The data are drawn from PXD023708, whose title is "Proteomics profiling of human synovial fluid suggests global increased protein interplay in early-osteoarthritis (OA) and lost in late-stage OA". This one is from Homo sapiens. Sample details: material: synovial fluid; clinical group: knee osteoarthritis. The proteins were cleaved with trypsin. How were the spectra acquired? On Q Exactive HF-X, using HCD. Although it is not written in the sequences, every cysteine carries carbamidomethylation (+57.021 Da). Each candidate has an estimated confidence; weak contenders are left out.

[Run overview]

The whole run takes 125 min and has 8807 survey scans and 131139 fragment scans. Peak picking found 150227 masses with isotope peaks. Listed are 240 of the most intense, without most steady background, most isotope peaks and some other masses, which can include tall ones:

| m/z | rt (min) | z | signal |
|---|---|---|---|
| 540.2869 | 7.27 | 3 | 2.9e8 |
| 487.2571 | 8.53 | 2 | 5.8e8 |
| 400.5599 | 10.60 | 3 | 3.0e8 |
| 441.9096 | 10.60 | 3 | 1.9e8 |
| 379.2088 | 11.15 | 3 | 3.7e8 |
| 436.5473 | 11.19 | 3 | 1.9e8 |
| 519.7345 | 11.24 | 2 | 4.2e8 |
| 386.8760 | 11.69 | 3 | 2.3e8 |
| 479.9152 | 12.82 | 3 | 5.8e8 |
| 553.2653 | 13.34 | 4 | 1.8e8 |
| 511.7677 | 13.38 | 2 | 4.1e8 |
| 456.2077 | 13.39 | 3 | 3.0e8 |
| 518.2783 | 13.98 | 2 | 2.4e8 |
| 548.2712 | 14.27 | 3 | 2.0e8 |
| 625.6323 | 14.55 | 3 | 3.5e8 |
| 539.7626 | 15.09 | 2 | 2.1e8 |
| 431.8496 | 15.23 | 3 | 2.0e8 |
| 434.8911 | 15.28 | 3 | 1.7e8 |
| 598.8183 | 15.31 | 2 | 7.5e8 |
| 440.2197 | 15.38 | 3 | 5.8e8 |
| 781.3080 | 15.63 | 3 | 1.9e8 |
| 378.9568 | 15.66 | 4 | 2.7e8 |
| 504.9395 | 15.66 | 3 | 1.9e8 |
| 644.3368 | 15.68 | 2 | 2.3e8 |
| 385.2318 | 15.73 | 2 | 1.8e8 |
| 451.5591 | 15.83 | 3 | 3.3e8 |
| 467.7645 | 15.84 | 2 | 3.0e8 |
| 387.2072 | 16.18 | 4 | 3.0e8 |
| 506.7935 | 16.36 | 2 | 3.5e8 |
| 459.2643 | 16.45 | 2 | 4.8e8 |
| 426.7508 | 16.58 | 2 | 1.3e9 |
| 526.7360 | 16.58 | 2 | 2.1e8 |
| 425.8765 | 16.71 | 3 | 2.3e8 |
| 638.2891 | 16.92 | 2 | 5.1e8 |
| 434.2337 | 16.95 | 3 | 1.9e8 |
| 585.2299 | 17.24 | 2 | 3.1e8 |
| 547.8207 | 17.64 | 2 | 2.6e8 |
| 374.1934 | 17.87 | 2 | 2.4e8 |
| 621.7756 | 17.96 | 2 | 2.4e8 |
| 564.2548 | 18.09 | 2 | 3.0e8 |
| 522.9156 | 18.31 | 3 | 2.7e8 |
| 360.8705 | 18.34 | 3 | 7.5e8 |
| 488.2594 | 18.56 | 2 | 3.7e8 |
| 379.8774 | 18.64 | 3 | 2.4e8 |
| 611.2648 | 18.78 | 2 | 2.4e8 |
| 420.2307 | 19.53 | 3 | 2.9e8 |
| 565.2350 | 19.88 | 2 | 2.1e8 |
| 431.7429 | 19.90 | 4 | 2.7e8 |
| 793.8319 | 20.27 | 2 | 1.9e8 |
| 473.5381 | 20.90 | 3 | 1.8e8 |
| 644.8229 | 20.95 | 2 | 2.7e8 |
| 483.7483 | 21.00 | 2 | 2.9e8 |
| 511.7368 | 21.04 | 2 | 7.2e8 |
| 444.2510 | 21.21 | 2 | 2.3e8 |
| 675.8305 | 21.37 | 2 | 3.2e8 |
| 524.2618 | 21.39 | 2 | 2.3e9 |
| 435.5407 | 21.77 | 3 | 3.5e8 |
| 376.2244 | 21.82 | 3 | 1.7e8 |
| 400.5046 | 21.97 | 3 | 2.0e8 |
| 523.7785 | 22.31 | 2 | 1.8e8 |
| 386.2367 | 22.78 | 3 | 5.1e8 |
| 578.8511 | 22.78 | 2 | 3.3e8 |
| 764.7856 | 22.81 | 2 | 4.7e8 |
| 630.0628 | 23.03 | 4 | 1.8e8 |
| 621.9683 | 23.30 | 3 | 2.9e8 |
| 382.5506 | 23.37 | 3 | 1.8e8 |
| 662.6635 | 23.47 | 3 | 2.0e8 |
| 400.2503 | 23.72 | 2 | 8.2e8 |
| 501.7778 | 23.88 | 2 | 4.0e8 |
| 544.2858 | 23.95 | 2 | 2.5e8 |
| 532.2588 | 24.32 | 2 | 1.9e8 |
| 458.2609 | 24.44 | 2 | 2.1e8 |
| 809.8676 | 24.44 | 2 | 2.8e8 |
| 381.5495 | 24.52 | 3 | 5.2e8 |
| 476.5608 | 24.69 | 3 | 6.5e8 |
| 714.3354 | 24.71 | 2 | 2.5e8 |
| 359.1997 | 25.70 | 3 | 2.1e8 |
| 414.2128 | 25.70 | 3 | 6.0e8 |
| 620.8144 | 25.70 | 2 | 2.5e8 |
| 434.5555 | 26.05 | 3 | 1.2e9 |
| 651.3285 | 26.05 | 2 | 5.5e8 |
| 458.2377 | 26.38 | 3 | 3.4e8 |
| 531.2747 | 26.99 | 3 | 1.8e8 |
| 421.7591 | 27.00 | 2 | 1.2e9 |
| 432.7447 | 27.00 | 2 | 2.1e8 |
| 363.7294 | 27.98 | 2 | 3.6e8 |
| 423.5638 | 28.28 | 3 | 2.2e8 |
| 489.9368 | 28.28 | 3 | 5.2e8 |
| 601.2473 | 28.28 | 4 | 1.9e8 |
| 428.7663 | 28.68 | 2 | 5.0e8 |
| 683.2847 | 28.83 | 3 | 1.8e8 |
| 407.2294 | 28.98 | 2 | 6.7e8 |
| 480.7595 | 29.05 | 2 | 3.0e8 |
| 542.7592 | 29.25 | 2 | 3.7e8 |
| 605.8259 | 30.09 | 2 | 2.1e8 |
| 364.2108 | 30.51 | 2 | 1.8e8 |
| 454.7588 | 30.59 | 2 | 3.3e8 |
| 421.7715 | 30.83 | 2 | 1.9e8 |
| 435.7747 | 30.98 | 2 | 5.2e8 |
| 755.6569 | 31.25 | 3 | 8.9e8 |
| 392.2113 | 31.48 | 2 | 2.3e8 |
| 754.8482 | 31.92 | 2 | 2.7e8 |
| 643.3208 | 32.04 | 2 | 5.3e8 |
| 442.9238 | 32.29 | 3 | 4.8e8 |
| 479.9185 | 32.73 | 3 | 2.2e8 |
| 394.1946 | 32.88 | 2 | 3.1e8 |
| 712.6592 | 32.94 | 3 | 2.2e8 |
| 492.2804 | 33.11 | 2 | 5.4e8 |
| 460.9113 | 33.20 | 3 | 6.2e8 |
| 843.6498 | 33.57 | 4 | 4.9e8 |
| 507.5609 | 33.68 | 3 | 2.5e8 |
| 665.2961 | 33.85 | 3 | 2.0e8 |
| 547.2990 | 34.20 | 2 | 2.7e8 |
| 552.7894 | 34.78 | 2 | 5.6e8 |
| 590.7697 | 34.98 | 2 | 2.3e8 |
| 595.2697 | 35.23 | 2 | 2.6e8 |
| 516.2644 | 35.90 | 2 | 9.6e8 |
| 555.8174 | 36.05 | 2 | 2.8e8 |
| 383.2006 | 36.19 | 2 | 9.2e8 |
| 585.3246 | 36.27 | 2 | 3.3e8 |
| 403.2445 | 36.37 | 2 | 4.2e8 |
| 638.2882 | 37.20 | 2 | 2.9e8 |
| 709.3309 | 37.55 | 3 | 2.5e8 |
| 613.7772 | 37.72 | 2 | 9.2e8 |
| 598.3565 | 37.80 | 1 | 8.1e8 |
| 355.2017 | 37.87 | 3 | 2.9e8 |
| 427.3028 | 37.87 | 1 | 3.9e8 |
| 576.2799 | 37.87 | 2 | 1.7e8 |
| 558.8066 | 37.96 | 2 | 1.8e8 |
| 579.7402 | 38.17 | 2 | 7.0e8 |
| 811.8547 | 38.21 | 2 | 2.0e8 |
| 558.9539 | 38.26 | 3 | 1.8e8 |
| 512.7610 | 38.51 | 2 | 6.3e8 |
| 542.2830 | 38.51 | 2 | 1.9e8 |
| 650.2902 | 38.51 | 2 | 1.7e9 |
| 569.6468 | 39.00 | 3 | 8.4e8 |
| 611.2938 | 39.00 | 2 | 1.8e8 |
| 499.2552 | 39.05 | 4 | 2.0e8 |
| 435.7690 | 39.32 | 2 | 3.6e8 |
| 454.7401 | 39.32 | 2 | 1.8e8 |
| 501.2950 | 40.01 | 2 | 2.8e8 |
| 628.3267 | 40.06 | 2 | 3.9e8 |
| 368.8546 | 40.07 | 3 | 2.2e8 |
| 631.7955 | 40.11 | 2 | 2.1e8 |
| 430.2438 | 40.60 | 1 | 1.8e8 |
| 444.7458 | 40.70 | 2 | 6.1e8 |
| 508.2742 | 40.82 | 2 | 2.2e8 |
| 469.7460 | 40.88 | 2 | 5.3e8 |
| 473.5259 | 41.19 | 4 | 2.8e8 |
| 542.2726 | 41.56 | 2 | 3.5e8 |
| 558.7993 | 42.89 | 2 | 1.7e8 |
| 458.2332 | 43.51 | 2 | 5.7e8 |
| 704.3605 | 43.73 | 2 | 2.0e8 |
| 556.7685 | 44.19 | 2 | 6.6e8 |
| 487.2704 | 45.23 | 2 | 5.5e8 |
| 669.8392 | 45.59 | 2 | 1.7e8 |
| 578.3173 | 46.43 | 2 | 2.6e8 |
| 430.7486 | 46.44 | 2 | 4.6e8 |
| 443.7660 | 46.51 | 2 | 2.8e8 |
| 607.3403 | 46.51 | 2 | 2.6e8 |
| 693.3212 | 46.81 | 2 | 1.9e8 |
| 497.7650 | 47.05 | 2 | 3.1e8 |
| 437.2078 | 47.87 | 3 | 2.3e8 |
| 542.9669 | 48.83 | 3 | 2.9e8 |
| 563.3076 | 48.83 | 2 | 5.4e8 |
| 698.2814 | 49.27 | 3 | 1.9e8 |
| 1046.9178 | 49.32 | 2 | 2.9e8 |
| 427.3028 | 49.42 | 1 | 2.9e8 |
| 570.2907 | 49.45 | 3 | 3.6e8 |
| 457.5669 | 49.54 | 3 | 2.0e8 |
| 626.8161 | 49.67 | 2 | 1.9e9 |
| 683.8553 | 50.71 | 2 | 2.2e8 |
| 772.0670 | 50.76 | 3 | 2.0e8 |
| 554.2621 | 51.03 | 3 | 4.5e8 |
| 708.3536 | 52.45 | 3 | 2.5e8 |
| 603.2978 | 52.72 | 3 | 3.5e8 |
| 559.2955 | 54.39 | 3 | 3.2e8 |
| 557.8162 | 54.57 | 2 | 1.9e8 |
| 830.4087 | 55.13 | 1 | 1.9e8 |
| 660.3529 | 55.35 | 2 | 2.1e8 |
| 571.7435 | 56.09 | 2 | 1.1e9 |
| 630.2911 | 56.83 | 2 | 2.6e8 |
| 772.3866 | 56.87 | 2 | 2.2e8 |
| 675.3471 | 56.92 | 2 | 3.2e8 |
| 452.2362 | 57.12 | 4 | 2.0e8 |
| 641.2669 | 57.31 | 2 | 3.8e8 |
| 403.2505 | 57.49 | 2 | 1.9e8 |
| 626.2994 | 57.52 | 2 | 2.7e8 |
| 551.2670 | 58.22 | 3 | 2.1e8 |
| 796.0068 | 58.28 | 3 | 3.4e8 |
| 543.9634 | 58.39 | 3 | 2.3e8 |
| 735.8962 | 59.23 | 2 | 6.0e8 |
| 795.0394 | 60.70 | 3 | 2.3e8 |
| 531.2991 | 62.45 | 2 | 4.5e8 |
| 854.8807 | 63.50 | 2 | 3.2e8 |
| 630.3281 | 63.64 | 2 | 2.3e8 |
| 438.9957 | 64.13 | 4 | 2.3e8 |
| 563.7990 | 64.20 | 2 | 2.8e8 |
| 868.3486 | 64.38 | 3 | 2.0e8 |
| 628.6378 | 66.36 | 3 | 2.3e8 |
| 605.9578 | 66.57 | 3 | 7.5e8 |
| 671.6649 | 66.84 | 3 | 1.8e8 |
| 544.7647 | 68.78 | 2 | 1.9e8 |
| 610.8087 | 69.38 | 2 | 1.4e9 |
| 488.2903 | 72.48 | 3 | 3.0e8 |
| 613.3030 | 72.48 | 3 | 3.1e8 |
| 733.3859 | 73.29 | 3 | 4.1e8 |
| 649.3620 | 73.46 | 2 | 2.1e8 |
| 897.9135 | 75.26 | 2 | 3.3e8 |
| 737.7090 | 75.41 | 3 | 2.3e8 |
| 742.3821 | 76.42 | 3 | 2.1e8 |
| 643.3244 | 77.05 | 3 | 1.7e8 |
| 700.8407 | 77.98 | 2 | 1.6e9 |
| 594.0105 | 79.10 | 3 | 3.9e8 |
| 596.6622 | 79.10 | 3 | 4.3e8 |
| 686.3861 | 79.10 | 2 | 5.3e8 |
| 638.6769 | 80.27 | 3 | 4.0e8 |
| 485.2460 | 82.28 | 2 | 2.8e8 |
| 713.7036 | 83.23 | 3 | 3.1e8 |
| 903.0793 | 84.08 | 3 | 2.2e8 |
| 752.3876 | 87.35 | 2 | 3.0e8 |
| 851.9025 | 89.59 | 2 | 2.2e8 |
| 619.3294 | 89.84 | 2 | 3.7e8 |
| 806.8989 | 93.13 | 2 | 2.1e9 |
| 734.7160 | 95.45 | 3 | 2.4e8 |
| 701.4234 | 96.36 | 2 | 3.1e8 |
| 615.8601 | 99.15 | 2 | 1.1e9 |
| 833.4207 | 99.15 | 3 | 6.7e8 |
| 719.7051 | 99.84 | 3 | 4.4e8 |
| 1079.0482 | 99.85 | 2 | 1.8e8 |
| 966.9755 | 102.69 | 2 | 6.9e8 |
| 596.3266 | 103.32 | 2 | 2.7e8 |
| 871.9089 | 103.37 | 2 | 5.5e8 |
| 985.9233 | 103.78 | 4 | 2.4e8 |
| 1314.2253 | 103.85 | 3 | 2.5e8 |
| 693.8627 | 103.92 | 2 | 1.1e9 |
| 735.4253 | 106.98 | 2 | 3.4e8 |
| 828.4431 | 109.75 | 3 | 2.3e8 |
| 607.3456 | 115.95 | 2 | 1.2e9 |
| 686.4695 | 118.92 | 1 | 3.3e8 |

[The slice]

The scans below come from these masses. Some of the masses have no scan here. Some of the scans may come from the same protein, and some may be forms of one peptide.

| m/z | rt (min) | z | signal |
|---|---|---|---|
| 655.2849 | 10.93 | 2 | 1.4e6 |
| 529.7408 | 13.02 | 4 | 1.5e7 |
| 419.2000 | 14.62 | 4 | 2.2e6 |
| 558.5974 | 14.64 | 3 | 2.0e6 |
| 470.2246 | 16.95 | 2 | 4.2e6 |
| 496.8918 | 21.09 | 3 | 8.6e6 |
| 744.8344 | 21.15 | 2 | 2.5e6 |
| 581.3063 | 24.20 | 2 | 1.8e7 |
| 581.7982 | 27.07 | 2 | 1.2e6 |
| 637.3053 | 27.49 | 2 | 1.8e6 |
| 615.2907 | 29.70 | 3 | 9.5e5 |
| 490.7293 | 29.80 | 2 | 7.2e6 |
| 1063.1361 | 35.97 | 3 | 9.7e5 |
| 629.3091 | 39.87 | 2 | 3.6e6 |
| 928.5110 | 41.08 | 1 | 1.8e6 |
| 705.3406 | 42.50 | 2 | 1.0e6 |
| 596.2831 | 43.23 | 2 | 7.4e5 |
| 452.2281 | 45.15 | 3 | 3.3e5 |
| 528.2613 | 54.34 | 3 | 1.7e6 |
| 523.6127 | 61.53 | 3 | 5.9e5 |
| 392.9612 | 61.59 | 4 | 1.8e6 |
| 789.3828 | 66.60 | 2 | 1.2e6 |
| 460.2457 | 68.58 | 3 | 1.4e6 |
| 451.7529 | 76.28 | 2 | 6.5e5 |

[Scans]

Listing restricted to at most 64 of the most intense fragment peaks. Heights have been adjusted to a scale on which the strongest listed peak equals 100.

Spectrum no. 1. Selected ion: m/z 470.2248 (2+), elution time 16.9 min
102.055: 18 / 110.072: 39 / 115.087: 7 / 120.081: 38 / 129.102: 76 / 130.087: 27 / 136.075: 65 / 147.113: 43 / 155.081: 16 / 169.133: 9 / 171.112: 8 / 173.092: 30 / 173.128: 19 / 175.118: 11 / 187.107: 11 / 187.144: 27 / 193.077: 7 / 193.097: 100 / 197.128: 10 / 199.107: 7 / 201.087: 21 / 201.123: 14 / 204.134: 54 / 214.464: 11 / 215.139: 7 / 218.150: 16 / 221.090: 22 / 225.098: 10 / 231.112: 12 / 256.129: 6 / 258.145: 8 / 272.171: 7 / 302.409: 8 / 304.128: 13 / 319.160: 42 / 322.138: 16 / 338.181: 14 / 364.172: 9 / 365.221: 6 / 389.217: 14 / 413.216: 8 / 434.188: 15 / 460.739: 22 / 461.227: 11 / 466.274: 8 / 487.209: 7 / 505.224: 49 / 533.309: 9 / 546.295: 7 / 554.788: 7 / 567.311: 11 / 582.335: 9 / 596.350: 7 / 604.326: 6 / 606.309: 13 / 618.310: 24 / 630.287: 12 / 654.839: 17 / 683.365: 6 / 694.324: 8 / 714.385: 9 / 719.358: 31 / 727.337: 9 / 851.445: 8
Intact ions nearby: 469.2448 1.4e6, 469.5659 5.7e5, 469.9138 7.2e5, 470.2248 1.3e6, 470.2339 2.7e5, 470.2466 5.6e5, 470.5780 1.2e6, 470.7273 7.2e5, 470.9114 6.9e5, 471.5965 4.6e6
Candidate: GYTLADN[Deamidated]GK
Confidence in the match: 0.99
Peak labels:
ion	m/z
a2+	193.097
y1-H2O+	129.102
Imm-Y	136.075
y2+	204.134
y5+	505.224
y1+	147.113
y3+	319.160
y7+	719.358
y1-NH3+	130.087
internal TL-CO	187.144
y6+	618.310
b2+	221.090
b3+	322.138
y4+	434.188
b3-H2O+	304.128
y2-NH3+	187.107
internal TL-H2O	197.128
y5-H2O+	487.209
internal TL	215.139

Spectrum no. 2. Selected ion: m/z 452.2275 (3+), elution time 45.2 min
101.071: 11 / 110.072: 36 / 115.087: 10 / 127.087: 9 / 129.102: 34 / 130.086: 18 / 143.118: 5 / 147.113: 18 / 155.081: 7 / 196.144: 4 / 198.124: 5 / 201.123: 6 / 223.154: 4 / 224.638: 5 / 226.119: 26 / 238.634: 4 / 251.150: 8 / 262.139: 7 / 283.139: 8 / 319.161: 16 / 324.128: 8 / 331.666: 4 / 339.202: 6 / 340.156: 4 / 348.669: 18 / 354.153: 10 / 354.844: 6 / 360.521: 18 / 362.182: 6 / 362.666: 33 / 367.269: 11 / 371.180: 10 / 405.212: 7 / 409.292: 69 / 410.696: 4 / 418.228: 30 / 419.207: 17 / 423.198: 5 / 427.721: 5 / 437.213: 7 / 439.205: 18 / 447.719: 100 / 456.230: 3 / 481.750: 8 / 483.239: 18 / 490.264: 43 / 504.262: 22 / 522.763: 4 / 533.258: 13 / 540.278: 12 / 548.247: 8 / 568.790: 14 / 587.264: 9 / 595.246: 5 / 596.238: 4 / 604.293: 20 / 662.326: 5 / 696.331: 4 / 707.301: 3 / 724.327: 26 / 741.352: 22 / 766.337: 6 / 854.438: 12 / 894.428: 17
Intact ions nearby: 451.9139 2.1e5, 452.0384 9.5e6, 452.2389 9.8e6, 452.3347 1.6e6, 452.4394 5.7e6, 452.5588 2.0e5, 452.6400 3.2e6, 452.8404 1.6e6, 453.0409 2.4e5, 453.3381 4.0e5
Candidate: unknown

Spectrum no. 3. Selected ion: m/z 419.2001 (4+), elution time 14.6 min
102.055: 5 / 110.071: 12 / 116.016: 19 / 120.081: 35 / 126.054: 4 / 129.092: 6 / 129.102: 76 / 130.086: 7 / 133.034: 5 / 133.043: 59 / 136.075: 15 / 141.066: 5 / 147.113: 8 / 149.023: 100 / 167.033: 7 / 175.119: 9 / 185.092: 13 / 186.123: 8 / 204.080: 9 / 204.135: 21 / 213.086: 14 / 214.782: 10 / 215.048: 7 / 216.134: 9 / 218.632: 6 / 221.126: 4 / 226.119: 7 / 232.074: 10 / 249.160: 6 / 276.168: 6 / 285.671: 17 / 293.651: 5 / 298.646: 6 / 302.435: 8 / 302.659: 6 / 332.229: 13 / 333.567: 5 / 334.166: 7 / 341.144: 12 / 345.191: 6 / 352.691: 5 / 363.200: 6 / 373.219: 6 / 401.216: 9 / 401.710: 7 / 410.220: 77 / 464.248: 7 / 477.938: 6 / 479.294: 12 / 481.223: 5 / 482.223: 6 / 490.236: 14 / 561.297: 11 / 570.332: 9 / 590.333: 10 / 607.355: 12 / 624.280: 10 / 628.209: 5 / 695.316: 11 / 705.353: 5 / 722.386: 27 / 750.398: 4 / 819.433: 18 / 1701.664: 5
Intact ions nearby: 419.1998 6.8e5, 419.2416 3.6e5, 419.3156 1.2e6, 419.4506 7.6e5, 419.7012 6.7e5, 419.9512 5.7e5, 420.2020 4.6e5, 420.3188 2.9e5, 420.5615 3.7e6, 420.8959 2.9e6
Candidate: SKFTCACPDQFKGK
Confidence in the match: 0.99
Peak labels:
ion	m/z
y7++	410.220
y1-H2O+	129.102
Imm-C(cam)	133.043
Imm-F	120.081
y6+	722.386
y2+	204.135
y7+	819.433
y8++	490.236
y3+	332.229
y4+	479.294
internal PDQ	341.144
y5+	607.355
b6+	695.316
y5-NH3+	590.333
b5+	624.280
y7-H2O++	401.216
b2+	216.134
y1+	147.113
y2-H2O+	186.123
y1-NH3+	130.086
y7-NH3++	401.710
b4+	464.248
b3+	363.200
b3-H2O+	345.191
y6-H2O++	352.691
y6-NH3+	705.353

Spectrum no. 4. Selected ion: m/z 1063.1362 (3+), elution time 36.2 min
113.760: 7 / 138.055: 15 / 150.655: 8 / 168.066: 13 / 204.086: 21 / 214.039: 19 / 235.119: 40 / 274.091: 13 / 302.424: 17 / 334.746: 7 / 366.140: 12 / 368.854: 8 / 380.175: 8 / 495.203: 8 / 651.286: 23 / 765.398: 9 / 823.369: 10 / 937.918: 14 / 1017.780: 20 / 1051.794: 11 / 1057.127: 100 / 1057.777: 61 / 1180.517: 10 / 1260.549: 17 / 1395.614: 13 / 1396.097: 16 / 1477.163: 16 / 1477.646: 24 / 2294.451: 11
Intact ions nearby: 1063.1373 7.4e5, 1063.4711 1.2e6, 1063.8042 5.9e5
Candidate: HPYTGPSCSQVVPVCRPNPCQN[Deamidated]GATCSR
Confidence in the match: 0.55
Close rivals: anything else [0.45]
Peak labels:
ion	m/z
precursor-H2O+++	1057.127
b2+	235.119
y6+	651.286
b22-NH3++	1260.549
y26++	1477.163
y16++	937.918
y25++	1395.614
b3-H2O+	380.175

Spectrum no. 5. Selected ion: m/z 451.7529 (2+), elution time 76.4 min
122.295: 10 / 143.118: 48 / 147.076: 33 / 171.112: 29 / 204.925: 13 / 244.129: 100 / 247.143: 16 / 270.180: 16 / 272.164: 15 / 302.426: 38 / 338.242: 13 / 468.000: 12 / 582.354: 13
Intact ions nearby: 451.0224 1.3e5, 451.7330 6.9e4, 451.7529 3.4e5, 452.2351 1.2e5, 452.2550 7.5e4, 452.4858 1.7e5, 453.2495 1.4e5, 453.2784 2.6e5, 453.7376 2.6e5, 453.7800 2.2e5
Candidate: AVVFLEPQ
Confidence in the match: 0.98
Peak labels:
ion	m/z
y2+	244.129
a2+	143.118
y1+	147.076
b2+	171.112
b3+	270.180
internal VF	247.143

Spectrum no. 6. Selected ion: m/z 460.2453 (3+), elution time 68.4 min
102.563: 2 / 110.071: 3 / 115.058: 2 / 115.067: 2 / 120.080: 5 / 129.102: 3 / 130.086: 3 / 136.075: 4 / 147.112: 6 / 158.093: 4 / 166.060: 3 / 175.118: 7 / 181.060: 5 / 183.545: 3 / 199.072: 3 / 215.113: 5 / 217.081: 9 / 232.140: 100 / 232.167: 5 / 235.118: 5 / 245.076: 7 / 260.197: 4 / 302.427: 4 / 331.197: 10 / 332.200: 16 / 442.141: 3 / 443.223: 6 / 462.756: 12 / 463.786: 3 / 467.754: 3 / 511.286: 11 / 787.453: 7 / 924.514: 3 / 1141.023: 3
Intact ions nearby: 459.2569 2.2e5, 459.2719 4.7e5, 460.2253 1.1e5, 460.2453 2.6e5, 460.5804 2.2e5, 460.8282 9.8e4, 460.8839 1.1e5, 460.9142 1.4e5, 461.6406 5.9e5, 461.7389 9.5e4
Candidate: DEIPHN[Deamidated]DIALLK
Confidence in the match: 0.95
Peak labels:
ion	m/z
y8++	462.756
y9++	511.286
a2+	217.081
b2+	245.076
y7+	787.453
y1+	147.112
y2+	260.197
Imm-H	110.071
y8+	924.514
y1-H2O+	129.102
y1-NH3+	130.086

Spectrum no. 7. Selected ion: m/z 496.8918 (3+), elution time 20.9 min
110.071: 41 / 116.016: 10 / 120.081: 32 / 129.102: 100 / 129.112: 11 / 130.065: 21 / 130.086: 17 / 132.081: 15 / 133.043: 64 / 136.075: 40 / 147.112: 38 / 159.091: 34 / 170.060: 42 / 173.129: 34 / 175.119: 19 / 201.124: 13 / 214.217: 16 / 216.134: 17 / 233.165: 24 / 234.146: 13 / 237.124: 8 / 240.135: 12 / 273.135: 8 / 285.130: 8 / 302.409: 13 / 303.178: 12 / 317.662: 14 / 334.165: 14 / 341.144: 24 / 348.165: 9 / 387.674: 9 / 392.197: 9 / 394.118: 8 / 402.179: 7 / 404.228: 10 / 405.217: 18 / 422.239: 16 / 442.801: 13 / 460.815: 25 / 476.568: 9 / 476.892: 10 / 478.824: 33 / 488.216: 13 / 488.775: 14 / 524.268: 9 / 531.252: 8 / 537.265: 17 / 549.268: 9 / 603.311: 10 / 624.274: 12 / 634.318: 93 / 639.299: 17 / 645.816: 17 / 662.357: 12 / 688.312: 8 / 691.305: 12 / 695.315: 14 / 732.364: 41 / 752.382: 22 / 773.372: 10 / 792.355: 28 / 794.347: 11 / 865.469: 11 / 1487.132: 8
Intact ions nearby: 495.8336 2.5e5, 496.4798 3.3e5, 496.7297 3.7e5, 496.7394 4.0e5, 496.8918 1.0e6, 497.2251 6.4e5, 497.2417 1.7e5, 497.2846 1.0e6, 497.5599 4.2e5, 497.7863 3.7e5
Compared with scan 3, this peptide measures about 185.12 Da lighter. Shared peaks include that scan's b2+, b5+, b6+ and y1+. Shifted by that mass, divided by the ion's charge: scan 3's y5+ to 422.239 (y3+ here), y6+ to 537.265 (y4+ here), y7+ to 634.318 (y5+ here), y7++ to 317.662 (y5++ here).
Candidate: SKFTCACPDQFK
Confidence in the match: 0.99
Peak labels:
ion	m/z
y1-H2O+	129.102
y5+	634.318
Imm-C(cam)	133.043
y1+	147.112
Imm-F	120.081
internal PDQ	341.144
y3-NH3+	405.217
y4+	537.265
y1-NH3+	130.086
b2+	216.134
y3+	422.239
y5++	317.662
b6+	695.315
internal PDQF	488.216
b5+	624.274
y6+	794.347
y3-H2O+	404.228
b6++	348.165

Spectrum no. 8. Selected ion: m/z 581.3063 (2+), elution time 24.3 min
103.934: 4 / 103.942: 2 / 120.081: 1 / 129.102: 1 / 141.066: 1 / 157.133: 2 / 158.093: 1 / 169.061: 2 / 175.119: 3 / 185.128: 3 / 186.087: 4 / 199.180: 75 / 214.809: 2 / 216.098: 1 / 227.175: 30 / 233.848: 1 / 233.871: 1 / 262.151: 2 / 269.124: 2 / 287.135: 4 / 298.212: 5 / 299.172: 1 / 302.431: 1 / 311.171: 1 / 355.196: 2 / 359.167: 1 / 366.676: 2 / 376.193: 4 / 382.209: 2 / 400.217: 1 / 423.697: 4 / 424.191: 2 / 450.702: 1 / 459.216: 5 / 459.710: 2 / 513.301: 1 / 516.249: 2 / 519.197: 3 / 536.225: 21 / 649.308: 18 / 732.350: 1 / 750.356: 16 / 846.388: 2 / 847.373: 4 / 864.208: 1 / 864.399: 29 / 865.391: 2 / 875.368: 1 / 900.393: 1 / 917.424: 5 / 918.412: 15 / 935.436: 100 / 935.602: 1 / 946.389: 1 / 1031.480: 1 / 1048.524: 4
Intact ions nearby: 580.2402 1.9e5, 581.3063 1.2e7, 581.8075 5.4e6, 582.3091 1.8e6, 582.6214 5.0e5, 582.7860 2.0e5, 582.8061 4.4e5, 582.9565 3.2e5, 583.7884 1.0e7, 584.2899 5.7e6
Candidate: LIANTLCNSR
Confidence in the match: 0.99
Peak labels:
ion	m/z
y8+	935.436
a2+	199.180
b2+	227.175
y7+	864.399
y4+	536.225
y5+	649.308
y6+	750.356
y8-NH3+	918.412
y8-H2O++	459.216
y8-H2O+	917.424
b3+	298.212
internal ANT	287.135
y7-NH3+	847.373
y9+	1048.524
internal AN	186.087
y7-H2O++	423.697
y3+	376.193
y1+	175.119
y4-NH3+	519.197
internal IA	185.128
y2+	262.151
internal ANT-H2O	269.124
internal IA-CO	157.133
y9-NH3++	516.249
y8-NH3++	459.710
y7-H2O+	846.388
y6-H2O++	366.676
y7-NH3++	424.191
y6-H2O+	732.350
internal IANT	400.217
internal IAN	299.172
y1-NH3+	158.093
internal NT	216.098
b5+	513.301
y3-NH3+	359.167

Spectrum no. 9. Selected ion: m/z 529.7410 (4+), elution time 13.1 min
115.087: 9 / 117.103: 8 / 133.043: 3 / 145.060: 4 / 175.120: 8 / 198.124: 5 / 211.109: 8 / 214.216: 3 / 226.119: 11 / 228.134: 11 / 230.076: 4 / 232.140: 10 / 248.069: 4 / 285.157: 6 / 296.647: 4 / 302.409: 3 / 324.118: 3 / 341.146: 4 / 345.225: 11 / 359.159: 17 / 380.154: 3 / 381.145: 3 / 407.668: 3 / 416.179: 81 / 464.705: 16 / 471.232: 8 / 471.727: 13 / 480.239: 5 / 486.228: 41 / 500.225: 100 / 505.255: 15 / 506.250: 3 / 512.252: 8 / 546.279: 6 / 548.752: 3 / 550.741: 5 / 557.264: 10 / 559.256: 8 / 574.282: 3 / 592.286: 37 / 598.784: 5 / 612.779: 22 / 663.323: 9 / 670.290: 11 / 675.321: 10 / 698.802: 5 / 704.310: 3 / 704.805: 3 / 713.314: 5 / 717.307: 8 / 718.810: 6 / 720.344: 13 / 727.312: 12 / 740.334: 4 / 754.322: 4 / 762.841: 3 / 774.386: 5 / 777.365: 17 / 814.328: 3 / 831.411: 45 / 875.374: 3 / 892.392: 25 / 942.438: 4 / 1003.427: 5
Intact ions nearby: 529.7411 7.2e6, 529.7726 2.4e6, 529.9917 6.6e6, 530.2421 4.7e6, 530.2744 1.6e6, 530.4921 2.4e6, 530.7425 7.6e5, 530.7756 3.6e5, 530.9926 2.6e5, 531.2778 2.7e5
Candidate: TMTTNSSDPFLNSGTYHSR
Confidence in the match: 0.40
Close rivals: anything else [0.60]
Peak labels:
ion	m/z
y6+	720.344
y5+	663.323
y1+	175.120
y17++	942.438

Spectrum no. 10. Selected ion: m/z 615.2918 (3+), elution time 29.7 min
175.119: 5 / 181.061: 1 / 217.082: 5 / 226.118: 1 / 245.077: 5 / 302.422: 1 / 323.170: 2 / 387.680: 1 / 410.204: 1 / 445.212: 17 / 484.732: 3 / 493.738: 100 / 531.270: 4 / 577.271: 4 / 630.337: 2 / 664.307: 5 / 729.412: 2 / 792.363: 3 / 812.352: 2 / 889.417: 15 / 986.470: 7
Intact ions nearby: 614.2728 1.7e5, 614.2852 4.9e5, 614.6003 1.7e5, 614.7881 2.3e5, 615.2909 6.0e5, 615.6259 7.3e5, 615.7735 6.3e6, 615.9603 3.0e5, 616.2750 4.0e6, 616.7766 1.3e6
Candidate: HPYTGPSCSQVVPVCR
Confidence in the match: 0.90
Peak labels:
ion	m/z
y12-H2O++	664.307
y1+	175.119
y4+	531.270
y5+	630.337
y6+	729.412

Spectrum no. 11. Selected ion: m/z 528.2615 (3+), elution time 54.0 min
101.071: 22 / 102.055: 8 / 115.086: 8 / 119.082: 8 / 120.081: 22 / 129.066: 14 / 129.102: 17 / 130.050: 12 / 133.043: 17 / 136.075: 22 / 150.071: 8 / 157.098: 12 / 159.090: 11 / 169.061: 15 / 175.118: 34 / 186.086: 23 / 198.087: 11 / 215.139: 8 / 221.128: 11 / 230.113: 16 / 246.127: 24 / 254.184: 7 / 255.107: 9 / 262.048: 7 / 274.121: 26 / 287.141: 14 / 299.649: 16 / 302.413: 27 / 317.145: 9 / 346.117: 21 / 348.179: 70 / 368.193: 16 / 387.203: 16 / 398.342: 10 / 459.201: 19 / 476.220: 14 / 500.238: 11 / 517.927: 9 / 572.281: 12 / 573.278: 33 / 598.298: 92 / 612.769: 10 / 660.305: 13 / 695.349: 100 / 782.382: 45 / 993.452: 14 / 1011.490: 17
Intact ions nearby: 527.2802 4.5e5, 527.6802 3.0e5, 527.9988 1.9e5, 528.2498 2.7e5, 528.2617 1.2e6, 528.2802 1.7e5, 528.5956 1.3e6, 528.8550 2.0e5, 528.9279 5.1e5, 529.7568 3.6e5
Candidate: GQCLITQSPPYYR
Confidence in the match: 0.99
Peak labels:
ion	m/z
y5+	695.349
y4+	598.298
y5++	348.179
y6+	782.382
y1+	175.118
internal CL	274.121
internal CL-CO	246.127
b2+	186.086
Imm-Y	136.075
Imm-Q	101.071
b3+	346.117
b4+	459.201
Imm-C(cam)	133.043
y8+	1011.490
internal TQ	230.113
internal CLI	387.203
y4++	299.649
b2-NH3+	169.061
b5+	572.281
internal TQS	317.145
internal IT	215.139

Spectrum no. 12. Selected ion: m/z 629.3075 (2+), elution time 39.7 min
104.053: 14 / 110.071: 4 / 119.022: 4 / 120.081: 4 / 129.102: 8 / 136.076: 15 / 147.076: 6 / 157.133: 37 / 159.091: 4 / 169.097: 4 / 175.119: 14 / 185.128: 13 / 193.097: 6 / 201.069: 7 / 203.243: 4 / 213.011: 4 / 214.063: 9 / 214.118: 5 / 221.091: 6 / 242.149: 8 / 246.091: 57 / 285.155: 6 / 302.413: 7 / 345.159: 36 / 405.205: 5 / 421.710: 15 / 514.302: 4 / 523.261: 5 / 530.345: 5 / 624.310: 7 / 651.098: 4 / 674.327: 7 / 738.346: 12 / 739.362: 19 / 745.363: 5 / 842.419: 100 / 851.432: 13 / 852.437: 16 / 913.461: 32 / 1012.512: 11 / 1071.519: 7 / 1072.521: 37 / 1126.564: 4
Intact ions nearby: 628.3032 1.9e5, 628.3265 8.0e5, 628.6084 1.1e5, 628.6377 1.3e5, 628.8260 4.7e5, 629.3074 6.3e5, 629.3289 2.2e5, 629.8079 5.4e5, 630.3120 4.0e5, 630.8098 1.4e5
Candidate: MNVAPACLPER
Confidence in the match: 0.99
Peak labels:
ion	m/z
y7+	842.419
b2+	246.091
b3+	345.159
y8+	913.461
y7++	421.710
y1+	175.119
Imm-M	104.053
y9+	1012.512
y5+	674.327
internal NVA	285.155
y6+	745.363
internal NV	214.118
y10+	1126.564
internal AP	169.097
y4+	514.302
Apparently also in the isolation window: AIGYLNTGYQR/2 at m/z 628.33, with b2+ 185.128, b3+ 242.149, y4+ 523.261, y5+ 624.310, y7+ 851.432, y9+ 1071.519

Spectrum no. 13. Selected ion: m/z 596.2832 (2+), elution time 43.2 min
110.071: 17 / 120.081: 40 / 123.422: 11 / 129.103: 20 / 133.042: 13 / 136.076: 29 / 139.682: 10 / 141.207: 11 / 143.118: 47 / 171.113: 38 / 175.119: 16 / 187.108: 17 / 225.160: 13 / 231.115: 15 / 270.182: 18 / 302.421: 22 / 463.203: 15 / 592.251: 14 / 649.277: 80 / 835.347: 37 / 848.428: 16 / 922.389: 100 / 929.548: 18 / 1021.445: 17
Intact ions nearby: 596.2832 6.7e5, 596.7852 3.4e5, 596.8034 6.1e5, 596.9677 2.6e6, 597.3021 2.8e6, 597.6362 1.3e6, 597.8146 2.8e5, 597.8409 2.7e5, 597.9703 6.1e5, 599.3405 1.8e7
Candidate: GIVSWGEGCAR
Confidence in the match: 0.99
Peak labels:
ion	m/z
y8+	922.389
y6+	649.277
a2+	143.118
b2+	171.113
y7+	835.347
b3+	270.182
y9+	1021.445
internal VS	187.108
y1+	175.119
y4+	463.203
y5+	592.251
Imm-C(cam)	133.042

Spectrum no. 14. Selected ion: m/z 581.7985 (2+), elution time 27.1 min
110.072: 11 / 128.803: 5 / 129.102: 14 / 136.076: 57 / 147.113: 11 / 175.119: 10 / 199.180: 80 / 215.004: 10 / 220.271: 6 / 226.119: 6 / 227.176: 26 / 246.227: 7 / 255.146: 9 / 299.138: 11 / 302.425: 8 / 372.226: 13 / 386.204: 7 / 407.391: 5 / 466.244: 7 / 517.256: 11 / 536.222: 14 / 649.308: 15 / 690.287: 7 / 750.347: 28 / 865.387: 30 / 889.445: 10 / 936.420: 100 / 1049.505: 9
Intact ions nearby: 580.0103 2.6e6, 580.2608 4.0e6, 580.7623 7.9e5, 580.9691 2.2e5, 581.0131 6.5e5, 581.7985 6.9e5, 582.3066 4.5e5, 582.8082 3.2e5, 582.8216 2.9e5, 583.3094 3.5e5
Relative to scan 8, this peptide measures about 0.98 Da heavier. Shared peaks include scan 8's b2+, y1+, y4+ and y5+. Shifted by that mass: that scan's y7+ to 865.387, y8+ to 936.420, y9+ to 1049.505.
Candidate: LIAN[Deamidated]TLCNSR
Confidence in the match: 0.99
Peak labels:
ion	m/z
y8+	936.420
a2+	199.180
y7+	865.387
b2+	227.176
y5+	649.308
y4+	536.222
y1+	175.119
y9+	1049.505

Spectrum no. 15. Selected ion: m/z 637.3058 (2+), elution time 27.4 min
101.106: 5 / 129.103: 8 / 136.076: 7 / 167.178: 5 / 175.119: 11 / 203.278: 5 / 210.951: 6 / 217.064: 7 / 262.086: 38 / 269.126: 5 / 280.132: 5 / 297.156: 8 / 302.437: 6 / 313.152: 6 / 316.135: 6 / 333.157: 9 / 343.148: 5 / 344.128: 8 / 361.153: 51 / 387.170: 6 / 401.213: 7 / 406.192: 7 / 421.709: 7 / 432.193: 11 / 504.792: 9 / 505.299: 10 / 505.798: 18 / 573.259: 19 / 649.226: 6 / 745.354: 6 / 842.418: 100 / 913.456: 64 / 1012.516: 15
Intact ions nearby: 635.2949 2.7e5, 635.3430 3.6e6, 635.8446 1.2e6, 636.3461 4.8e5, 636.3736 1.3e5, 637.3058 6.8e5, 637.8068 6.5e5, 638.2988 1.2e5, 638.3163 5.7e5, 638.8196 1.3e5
Against scan 12, the neutral mass is about 16.00 Da heavier. Recurring here: scan 12's y1+, y6+, y7+, y7++, y8+ and y9+. Moved by the same mass: that scan's b2+ to 262.086, b3+ to 361.153.
Candidate: M[Oxidation]NVAPACLPER
Confidence in the match: 0.99
Peak labels:
ion	m/z
y7+	842.418
y8+	913.456
b3+	361.153
b2+	262.086
y9+	1012.516
y1+	175.119
b4+	432.193
a3+	333.157
b3-CH4SO+	297.156
b3-NH3+	344.128
y7++	421.709
y3+	401.213
y6+	745.354
b3-H2O+	343.148

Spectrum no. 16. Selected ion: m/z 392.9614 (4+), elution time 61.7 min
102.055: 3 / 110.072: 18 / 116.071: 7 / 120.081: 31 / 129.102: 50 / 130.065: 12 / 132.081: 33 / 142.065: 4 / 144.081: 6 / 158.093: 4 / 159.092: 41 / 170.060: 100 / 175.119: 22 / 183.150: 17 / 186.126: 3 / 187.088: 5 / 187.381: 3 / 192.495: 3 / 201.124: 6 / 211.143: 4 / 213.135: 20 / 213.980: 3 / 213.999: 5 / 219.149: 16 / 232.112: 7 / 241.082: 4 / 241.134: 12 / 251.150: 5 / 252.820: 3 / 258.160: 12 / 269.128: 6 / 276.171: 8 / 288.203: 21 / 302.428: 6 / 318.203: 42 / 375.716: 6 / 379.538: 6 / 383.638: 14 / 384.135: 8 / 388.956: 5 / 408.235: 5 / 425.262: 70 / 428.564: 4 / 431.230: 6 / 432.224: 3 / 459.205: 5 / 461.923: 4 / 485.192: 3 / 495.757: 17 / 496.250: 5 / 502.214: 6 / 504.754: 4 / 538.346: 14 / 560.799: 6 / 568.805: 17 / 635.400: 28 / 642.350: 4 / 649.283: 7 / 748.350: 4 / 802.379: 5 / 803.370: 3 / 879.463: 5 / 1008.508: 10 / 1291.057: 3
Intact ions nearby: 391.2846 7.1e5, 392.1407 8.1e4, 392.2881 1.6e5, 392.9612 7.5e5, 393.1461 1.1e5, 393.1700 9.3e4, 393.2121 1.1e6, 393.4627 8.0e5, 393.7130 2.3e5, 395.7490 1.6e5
Candidate: WVFKEEDPIHLR
Confidence in the match: 0.99
Peak labels:
ion	m/z
y3+	425.262
y5++	318.203
Imm-W	159.092
Imm-F	120.081
y5+	635.400
y1+	175.119
y2+	288.203
y3++	213.135
Imm-H	110.072
internal PI-CO	183.150
y9++	568.805
y8-H2O++	495.757
y4+	538.346
a2+	258.160
y8+	1008.508
internal FK	276.171
y9+++	379.538
y7-H2O++	431.230
y6++	375.716
internal KEED	502.214
b7-NH3++	459.205
internal IH	251.150
y3-NH3+	408.235
b6-NH3+	802.379
y7+	879.463
y8-NH3++	496.250
y1-NH3+	158.093
y10++	642.350
y8++	504.754
y10+++	428.564
internal PI	211.143
Imm-E	102.055

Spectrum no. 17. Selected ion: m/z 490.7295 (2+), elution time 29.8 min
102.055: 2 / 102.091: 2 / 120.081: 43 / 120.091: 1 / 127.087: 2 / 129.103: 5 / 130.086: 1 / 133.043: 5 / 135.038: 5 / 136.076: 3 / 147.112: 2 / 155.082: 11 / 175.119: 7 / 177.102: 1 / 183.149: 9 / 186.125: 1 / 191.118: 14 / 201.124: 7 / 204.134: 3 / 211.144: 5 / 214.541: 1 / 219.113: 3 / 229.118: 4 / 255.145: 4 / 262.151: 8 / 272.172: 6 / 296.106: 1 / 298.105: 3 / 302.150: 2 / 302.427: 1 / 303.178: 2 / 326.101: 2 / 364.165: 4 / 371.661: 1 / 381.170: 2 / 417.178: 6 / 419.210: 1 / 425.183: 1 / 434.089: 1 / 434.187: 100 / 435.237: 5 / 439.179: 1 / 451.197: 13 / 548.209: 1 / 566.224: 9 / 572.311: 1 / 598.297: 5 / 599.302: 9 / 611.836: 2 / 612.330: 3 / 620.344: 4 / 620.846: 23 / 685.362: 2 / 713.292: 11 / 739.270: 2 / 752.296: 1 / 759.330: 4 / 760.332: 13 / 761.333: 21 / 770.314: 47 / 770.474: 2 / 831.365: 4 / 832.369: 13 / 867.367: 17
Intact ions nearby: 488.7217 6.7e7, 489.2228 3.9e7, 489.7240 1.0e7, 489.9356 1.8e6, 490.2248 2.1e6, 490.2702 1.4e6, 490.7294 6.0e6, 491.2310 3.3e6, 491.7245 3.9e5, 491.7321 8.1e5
Candidate: LPGFDSCGK
Confidence in the match: 0.99
Peak labels:
ion	m/z
y8++	434.187
y7+	770.314
Imm-F	120.081
y8+	867.367
y4+	451.197
y6+	713.292
internal PG	155.082
a2+	183.149
y5+	566.224
internal PGFD	417.178
y1-H2O+	129.103
Imm-C(cam)	133.043
b2+	211.144
y3+	364.165
y2+	204.134
internal PGF	302.150
internal PG-CO	127.087
y1+	147.112
y7-H2O+	752.296
y5-H2O+	548.209
y8-H2O++	425.183
y2-H2O+	186.125
y1-NH3+	130.086

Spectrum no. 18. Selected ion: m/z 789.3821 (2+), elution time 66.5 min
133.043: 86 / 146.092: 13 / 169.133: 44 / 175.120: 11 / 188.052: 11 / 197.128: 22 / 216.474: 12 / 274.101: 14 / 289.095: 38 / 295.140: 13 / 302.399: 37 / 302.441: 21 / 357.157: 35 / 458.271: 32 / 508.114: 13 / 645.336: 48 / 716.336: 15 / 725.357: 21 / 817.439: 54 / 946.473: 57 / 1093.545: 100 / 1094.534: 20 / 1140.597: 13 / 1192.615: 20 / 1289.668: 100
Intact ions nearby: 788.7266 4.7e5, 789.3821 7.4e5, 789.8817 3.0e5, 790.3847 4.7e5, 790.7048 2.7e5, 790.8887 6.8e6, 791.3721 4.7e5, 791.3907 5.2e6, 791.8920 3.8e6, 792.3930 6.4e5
Candidate: GACPVFECGNVVLR
Confidence in the match: 0.99
Peak labels:
ion	m/z
y11+	1289.668
y9+	1093.545
Imm-C(cam)	133.043
y8+	946.473
y7+	817.439
y11++	645.336
internal PV-CO	169.133
b3+	289.095
internal CPV	357.157
internal PV	197.128
y12++	725.357
y10+	1192.615
y12-H2O++	716.336
y1+	175.120

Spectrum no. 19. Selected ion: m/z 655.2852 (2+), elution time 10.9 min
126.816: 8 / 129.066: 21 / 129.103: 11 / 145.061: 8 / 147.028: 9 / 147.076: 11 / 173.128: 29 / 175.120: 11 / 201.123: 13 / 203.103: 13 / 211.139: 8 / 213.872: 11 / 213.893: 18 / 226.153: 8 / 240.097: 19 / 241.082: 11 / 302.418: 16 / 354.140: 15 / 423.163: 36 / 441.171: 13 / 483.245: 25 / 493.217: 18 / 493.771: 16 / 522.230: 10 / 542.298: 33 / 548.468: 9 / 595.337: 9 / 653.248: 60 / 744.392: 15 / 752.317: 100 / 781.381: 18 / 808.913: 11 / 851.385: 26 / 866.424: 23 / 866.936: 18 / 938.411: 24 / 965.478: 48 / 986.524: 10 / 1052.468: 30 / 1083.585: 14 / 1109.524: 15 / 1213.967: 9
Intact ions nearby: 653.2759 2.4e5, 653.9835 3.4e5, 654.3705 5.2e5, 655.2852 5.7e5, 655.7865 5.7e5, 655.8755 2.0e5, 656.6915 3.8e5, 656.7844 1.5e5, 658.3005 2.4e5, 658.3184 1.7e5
Candidate: EQNSVVCSCAR
Confidence in the match: 0.99
Peak labels:
ion	m/z
y6+	752.317
y5+	653.248
y9+	1052.468
y7+	851.385
y8+	938.411
b2-H2O+	240.097
y4+	493.217
b3-H2O+	354.140
b4-H2O+	441.171
y1+	175.120
b2-NH3+	241.082

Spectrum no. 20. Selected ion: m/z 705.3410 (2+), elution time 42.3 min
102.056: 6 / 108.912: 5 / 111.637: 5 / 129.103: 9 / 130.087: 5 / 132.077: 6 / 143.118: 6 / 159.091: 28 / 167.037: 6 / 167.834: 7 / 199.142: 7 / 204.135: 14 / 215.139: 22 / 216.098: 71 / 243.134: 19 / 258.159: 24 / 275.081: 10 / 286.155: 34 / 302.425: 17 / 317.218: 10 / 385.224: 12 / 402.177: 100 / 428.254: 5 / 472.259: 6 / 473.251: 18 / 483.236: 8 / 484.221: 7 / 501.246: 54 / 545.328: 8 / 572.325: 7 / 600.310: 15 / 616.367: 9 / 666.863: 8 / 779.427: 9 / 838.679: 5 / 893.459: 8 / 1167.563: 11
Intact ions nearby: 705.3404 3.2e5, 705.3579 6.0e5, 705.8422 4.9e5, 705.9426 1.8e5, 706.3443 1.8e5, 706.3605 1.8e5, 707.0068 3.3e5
Candidate: LENCNYAVELGK
Confidence in the match: 0.95
Close rivals: IENCNYAVELGK [0.05]
Peak labels (first sequence):
ion	m/z
a2+	215.139
b2+	243.134
y2+	204.135
y3+	317.218
y1-H2O+	129.103
y7+	779.427
y6+	616.367
y5+	545.328
y8+	893.459
Imm-E	102.056
y4-H2O+	428.254
y1-NH3+	130.087

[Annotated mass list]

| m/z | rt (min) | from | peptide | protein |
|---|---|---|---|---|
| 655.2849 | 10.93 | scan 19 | EQNSVVCSCAR | F10 |
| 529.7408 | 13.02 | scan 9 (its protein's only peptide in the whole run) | TMTTNSSDPFLNSGTYHSR (only a guess) | YAP1, if the peptide is right (rests on one peptide) |
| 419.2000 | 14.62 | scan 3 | SKFTCACPDQFKGK | HABP2 |
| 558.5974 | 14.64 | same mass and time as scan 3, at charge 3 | SKFTCACPDQFKGK | HABP2 |
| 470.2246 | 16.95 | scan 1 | GYTLADN[Deamidated]GK | F10 |
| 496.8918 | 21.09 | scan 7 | SKFTCACPDQFK | HABP2 |
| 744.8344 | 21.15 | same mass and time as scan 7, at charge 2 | SKFTCACPDQFK | HABP2 |
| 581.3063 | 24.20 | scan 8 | LIANTLCNSR | HABP2 |
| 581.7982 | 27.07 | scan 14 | LIAN[Deamidated]TLCNSR | HABP2 |
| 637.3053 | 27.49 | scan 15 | M[Oxidation]NVAPACLPER | F10 |
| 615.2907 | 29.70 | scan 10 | HPYTGPSCSQVVPVCR | HABP2 |
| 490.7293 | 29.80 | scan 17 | LPGFDSCGK | HABP2 |
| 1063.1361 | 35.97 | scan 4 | HPYTGPSCSQVVPVCRPNPCQN[Deamidated]GATCSR (uncertain) | HABP2, if the peptide is right |
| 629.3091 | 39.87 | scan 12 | MNVAPACLPER | F10 |
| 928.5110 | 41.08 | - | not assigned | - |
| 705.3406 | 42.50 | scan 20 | LENCNYAVELGK | LCP1 (or a close relative) |
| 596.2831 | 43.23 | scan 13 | GIVSWGEGCAR | F10 |
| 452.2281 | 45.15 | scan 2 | not assigned | - |
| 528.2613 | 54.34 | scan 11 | GQCLITQSPPYYR | HABP2 |
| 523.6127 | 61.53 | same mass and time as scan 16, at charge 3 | WVFKEEDPIHLR | FCGR3B (or a close relative) |
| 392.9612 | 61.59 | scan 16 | WVFKEEDPIHLR | FCGR3B (or a close relative) |
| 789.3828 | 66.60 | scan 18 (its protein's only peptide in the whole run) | GACPVFECGNVVLR | HAVCR2 (rests on one peptide) |
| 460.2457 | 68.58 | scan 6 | DEIPHN[Deamidated]DIALLK | HABP2 |
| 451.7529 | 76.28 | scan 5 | AVVFLEPQ | FCGR3B (or a close relative) |

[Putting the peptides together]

- Scans 1, 12, 13, 15 and 19: 4 peptides of Coagulation factor X (F10, P00742). These scans cover residues 143-162, 336-346 and 435-445 of its 488 residues.
- Scans 3, 6, 7, 8, 10, 11, 14 and 17: 7 peptides of Factor VII-activating protease (HABP2, Q14520). These scans cover residues 123-135, 140-155, 172-185, 295-303, 405-416 and 471-480 of its 560 residues. Scan 4 may belong here too.
- Scans 5 and 16: 2 peptides of Low affinity immunoglobulin gamma Fc region receptor III-B (FCGR3B, O75015). These scans cover residues 26-33 and 116-127 of its 233 residues. Each could also come from a close relative.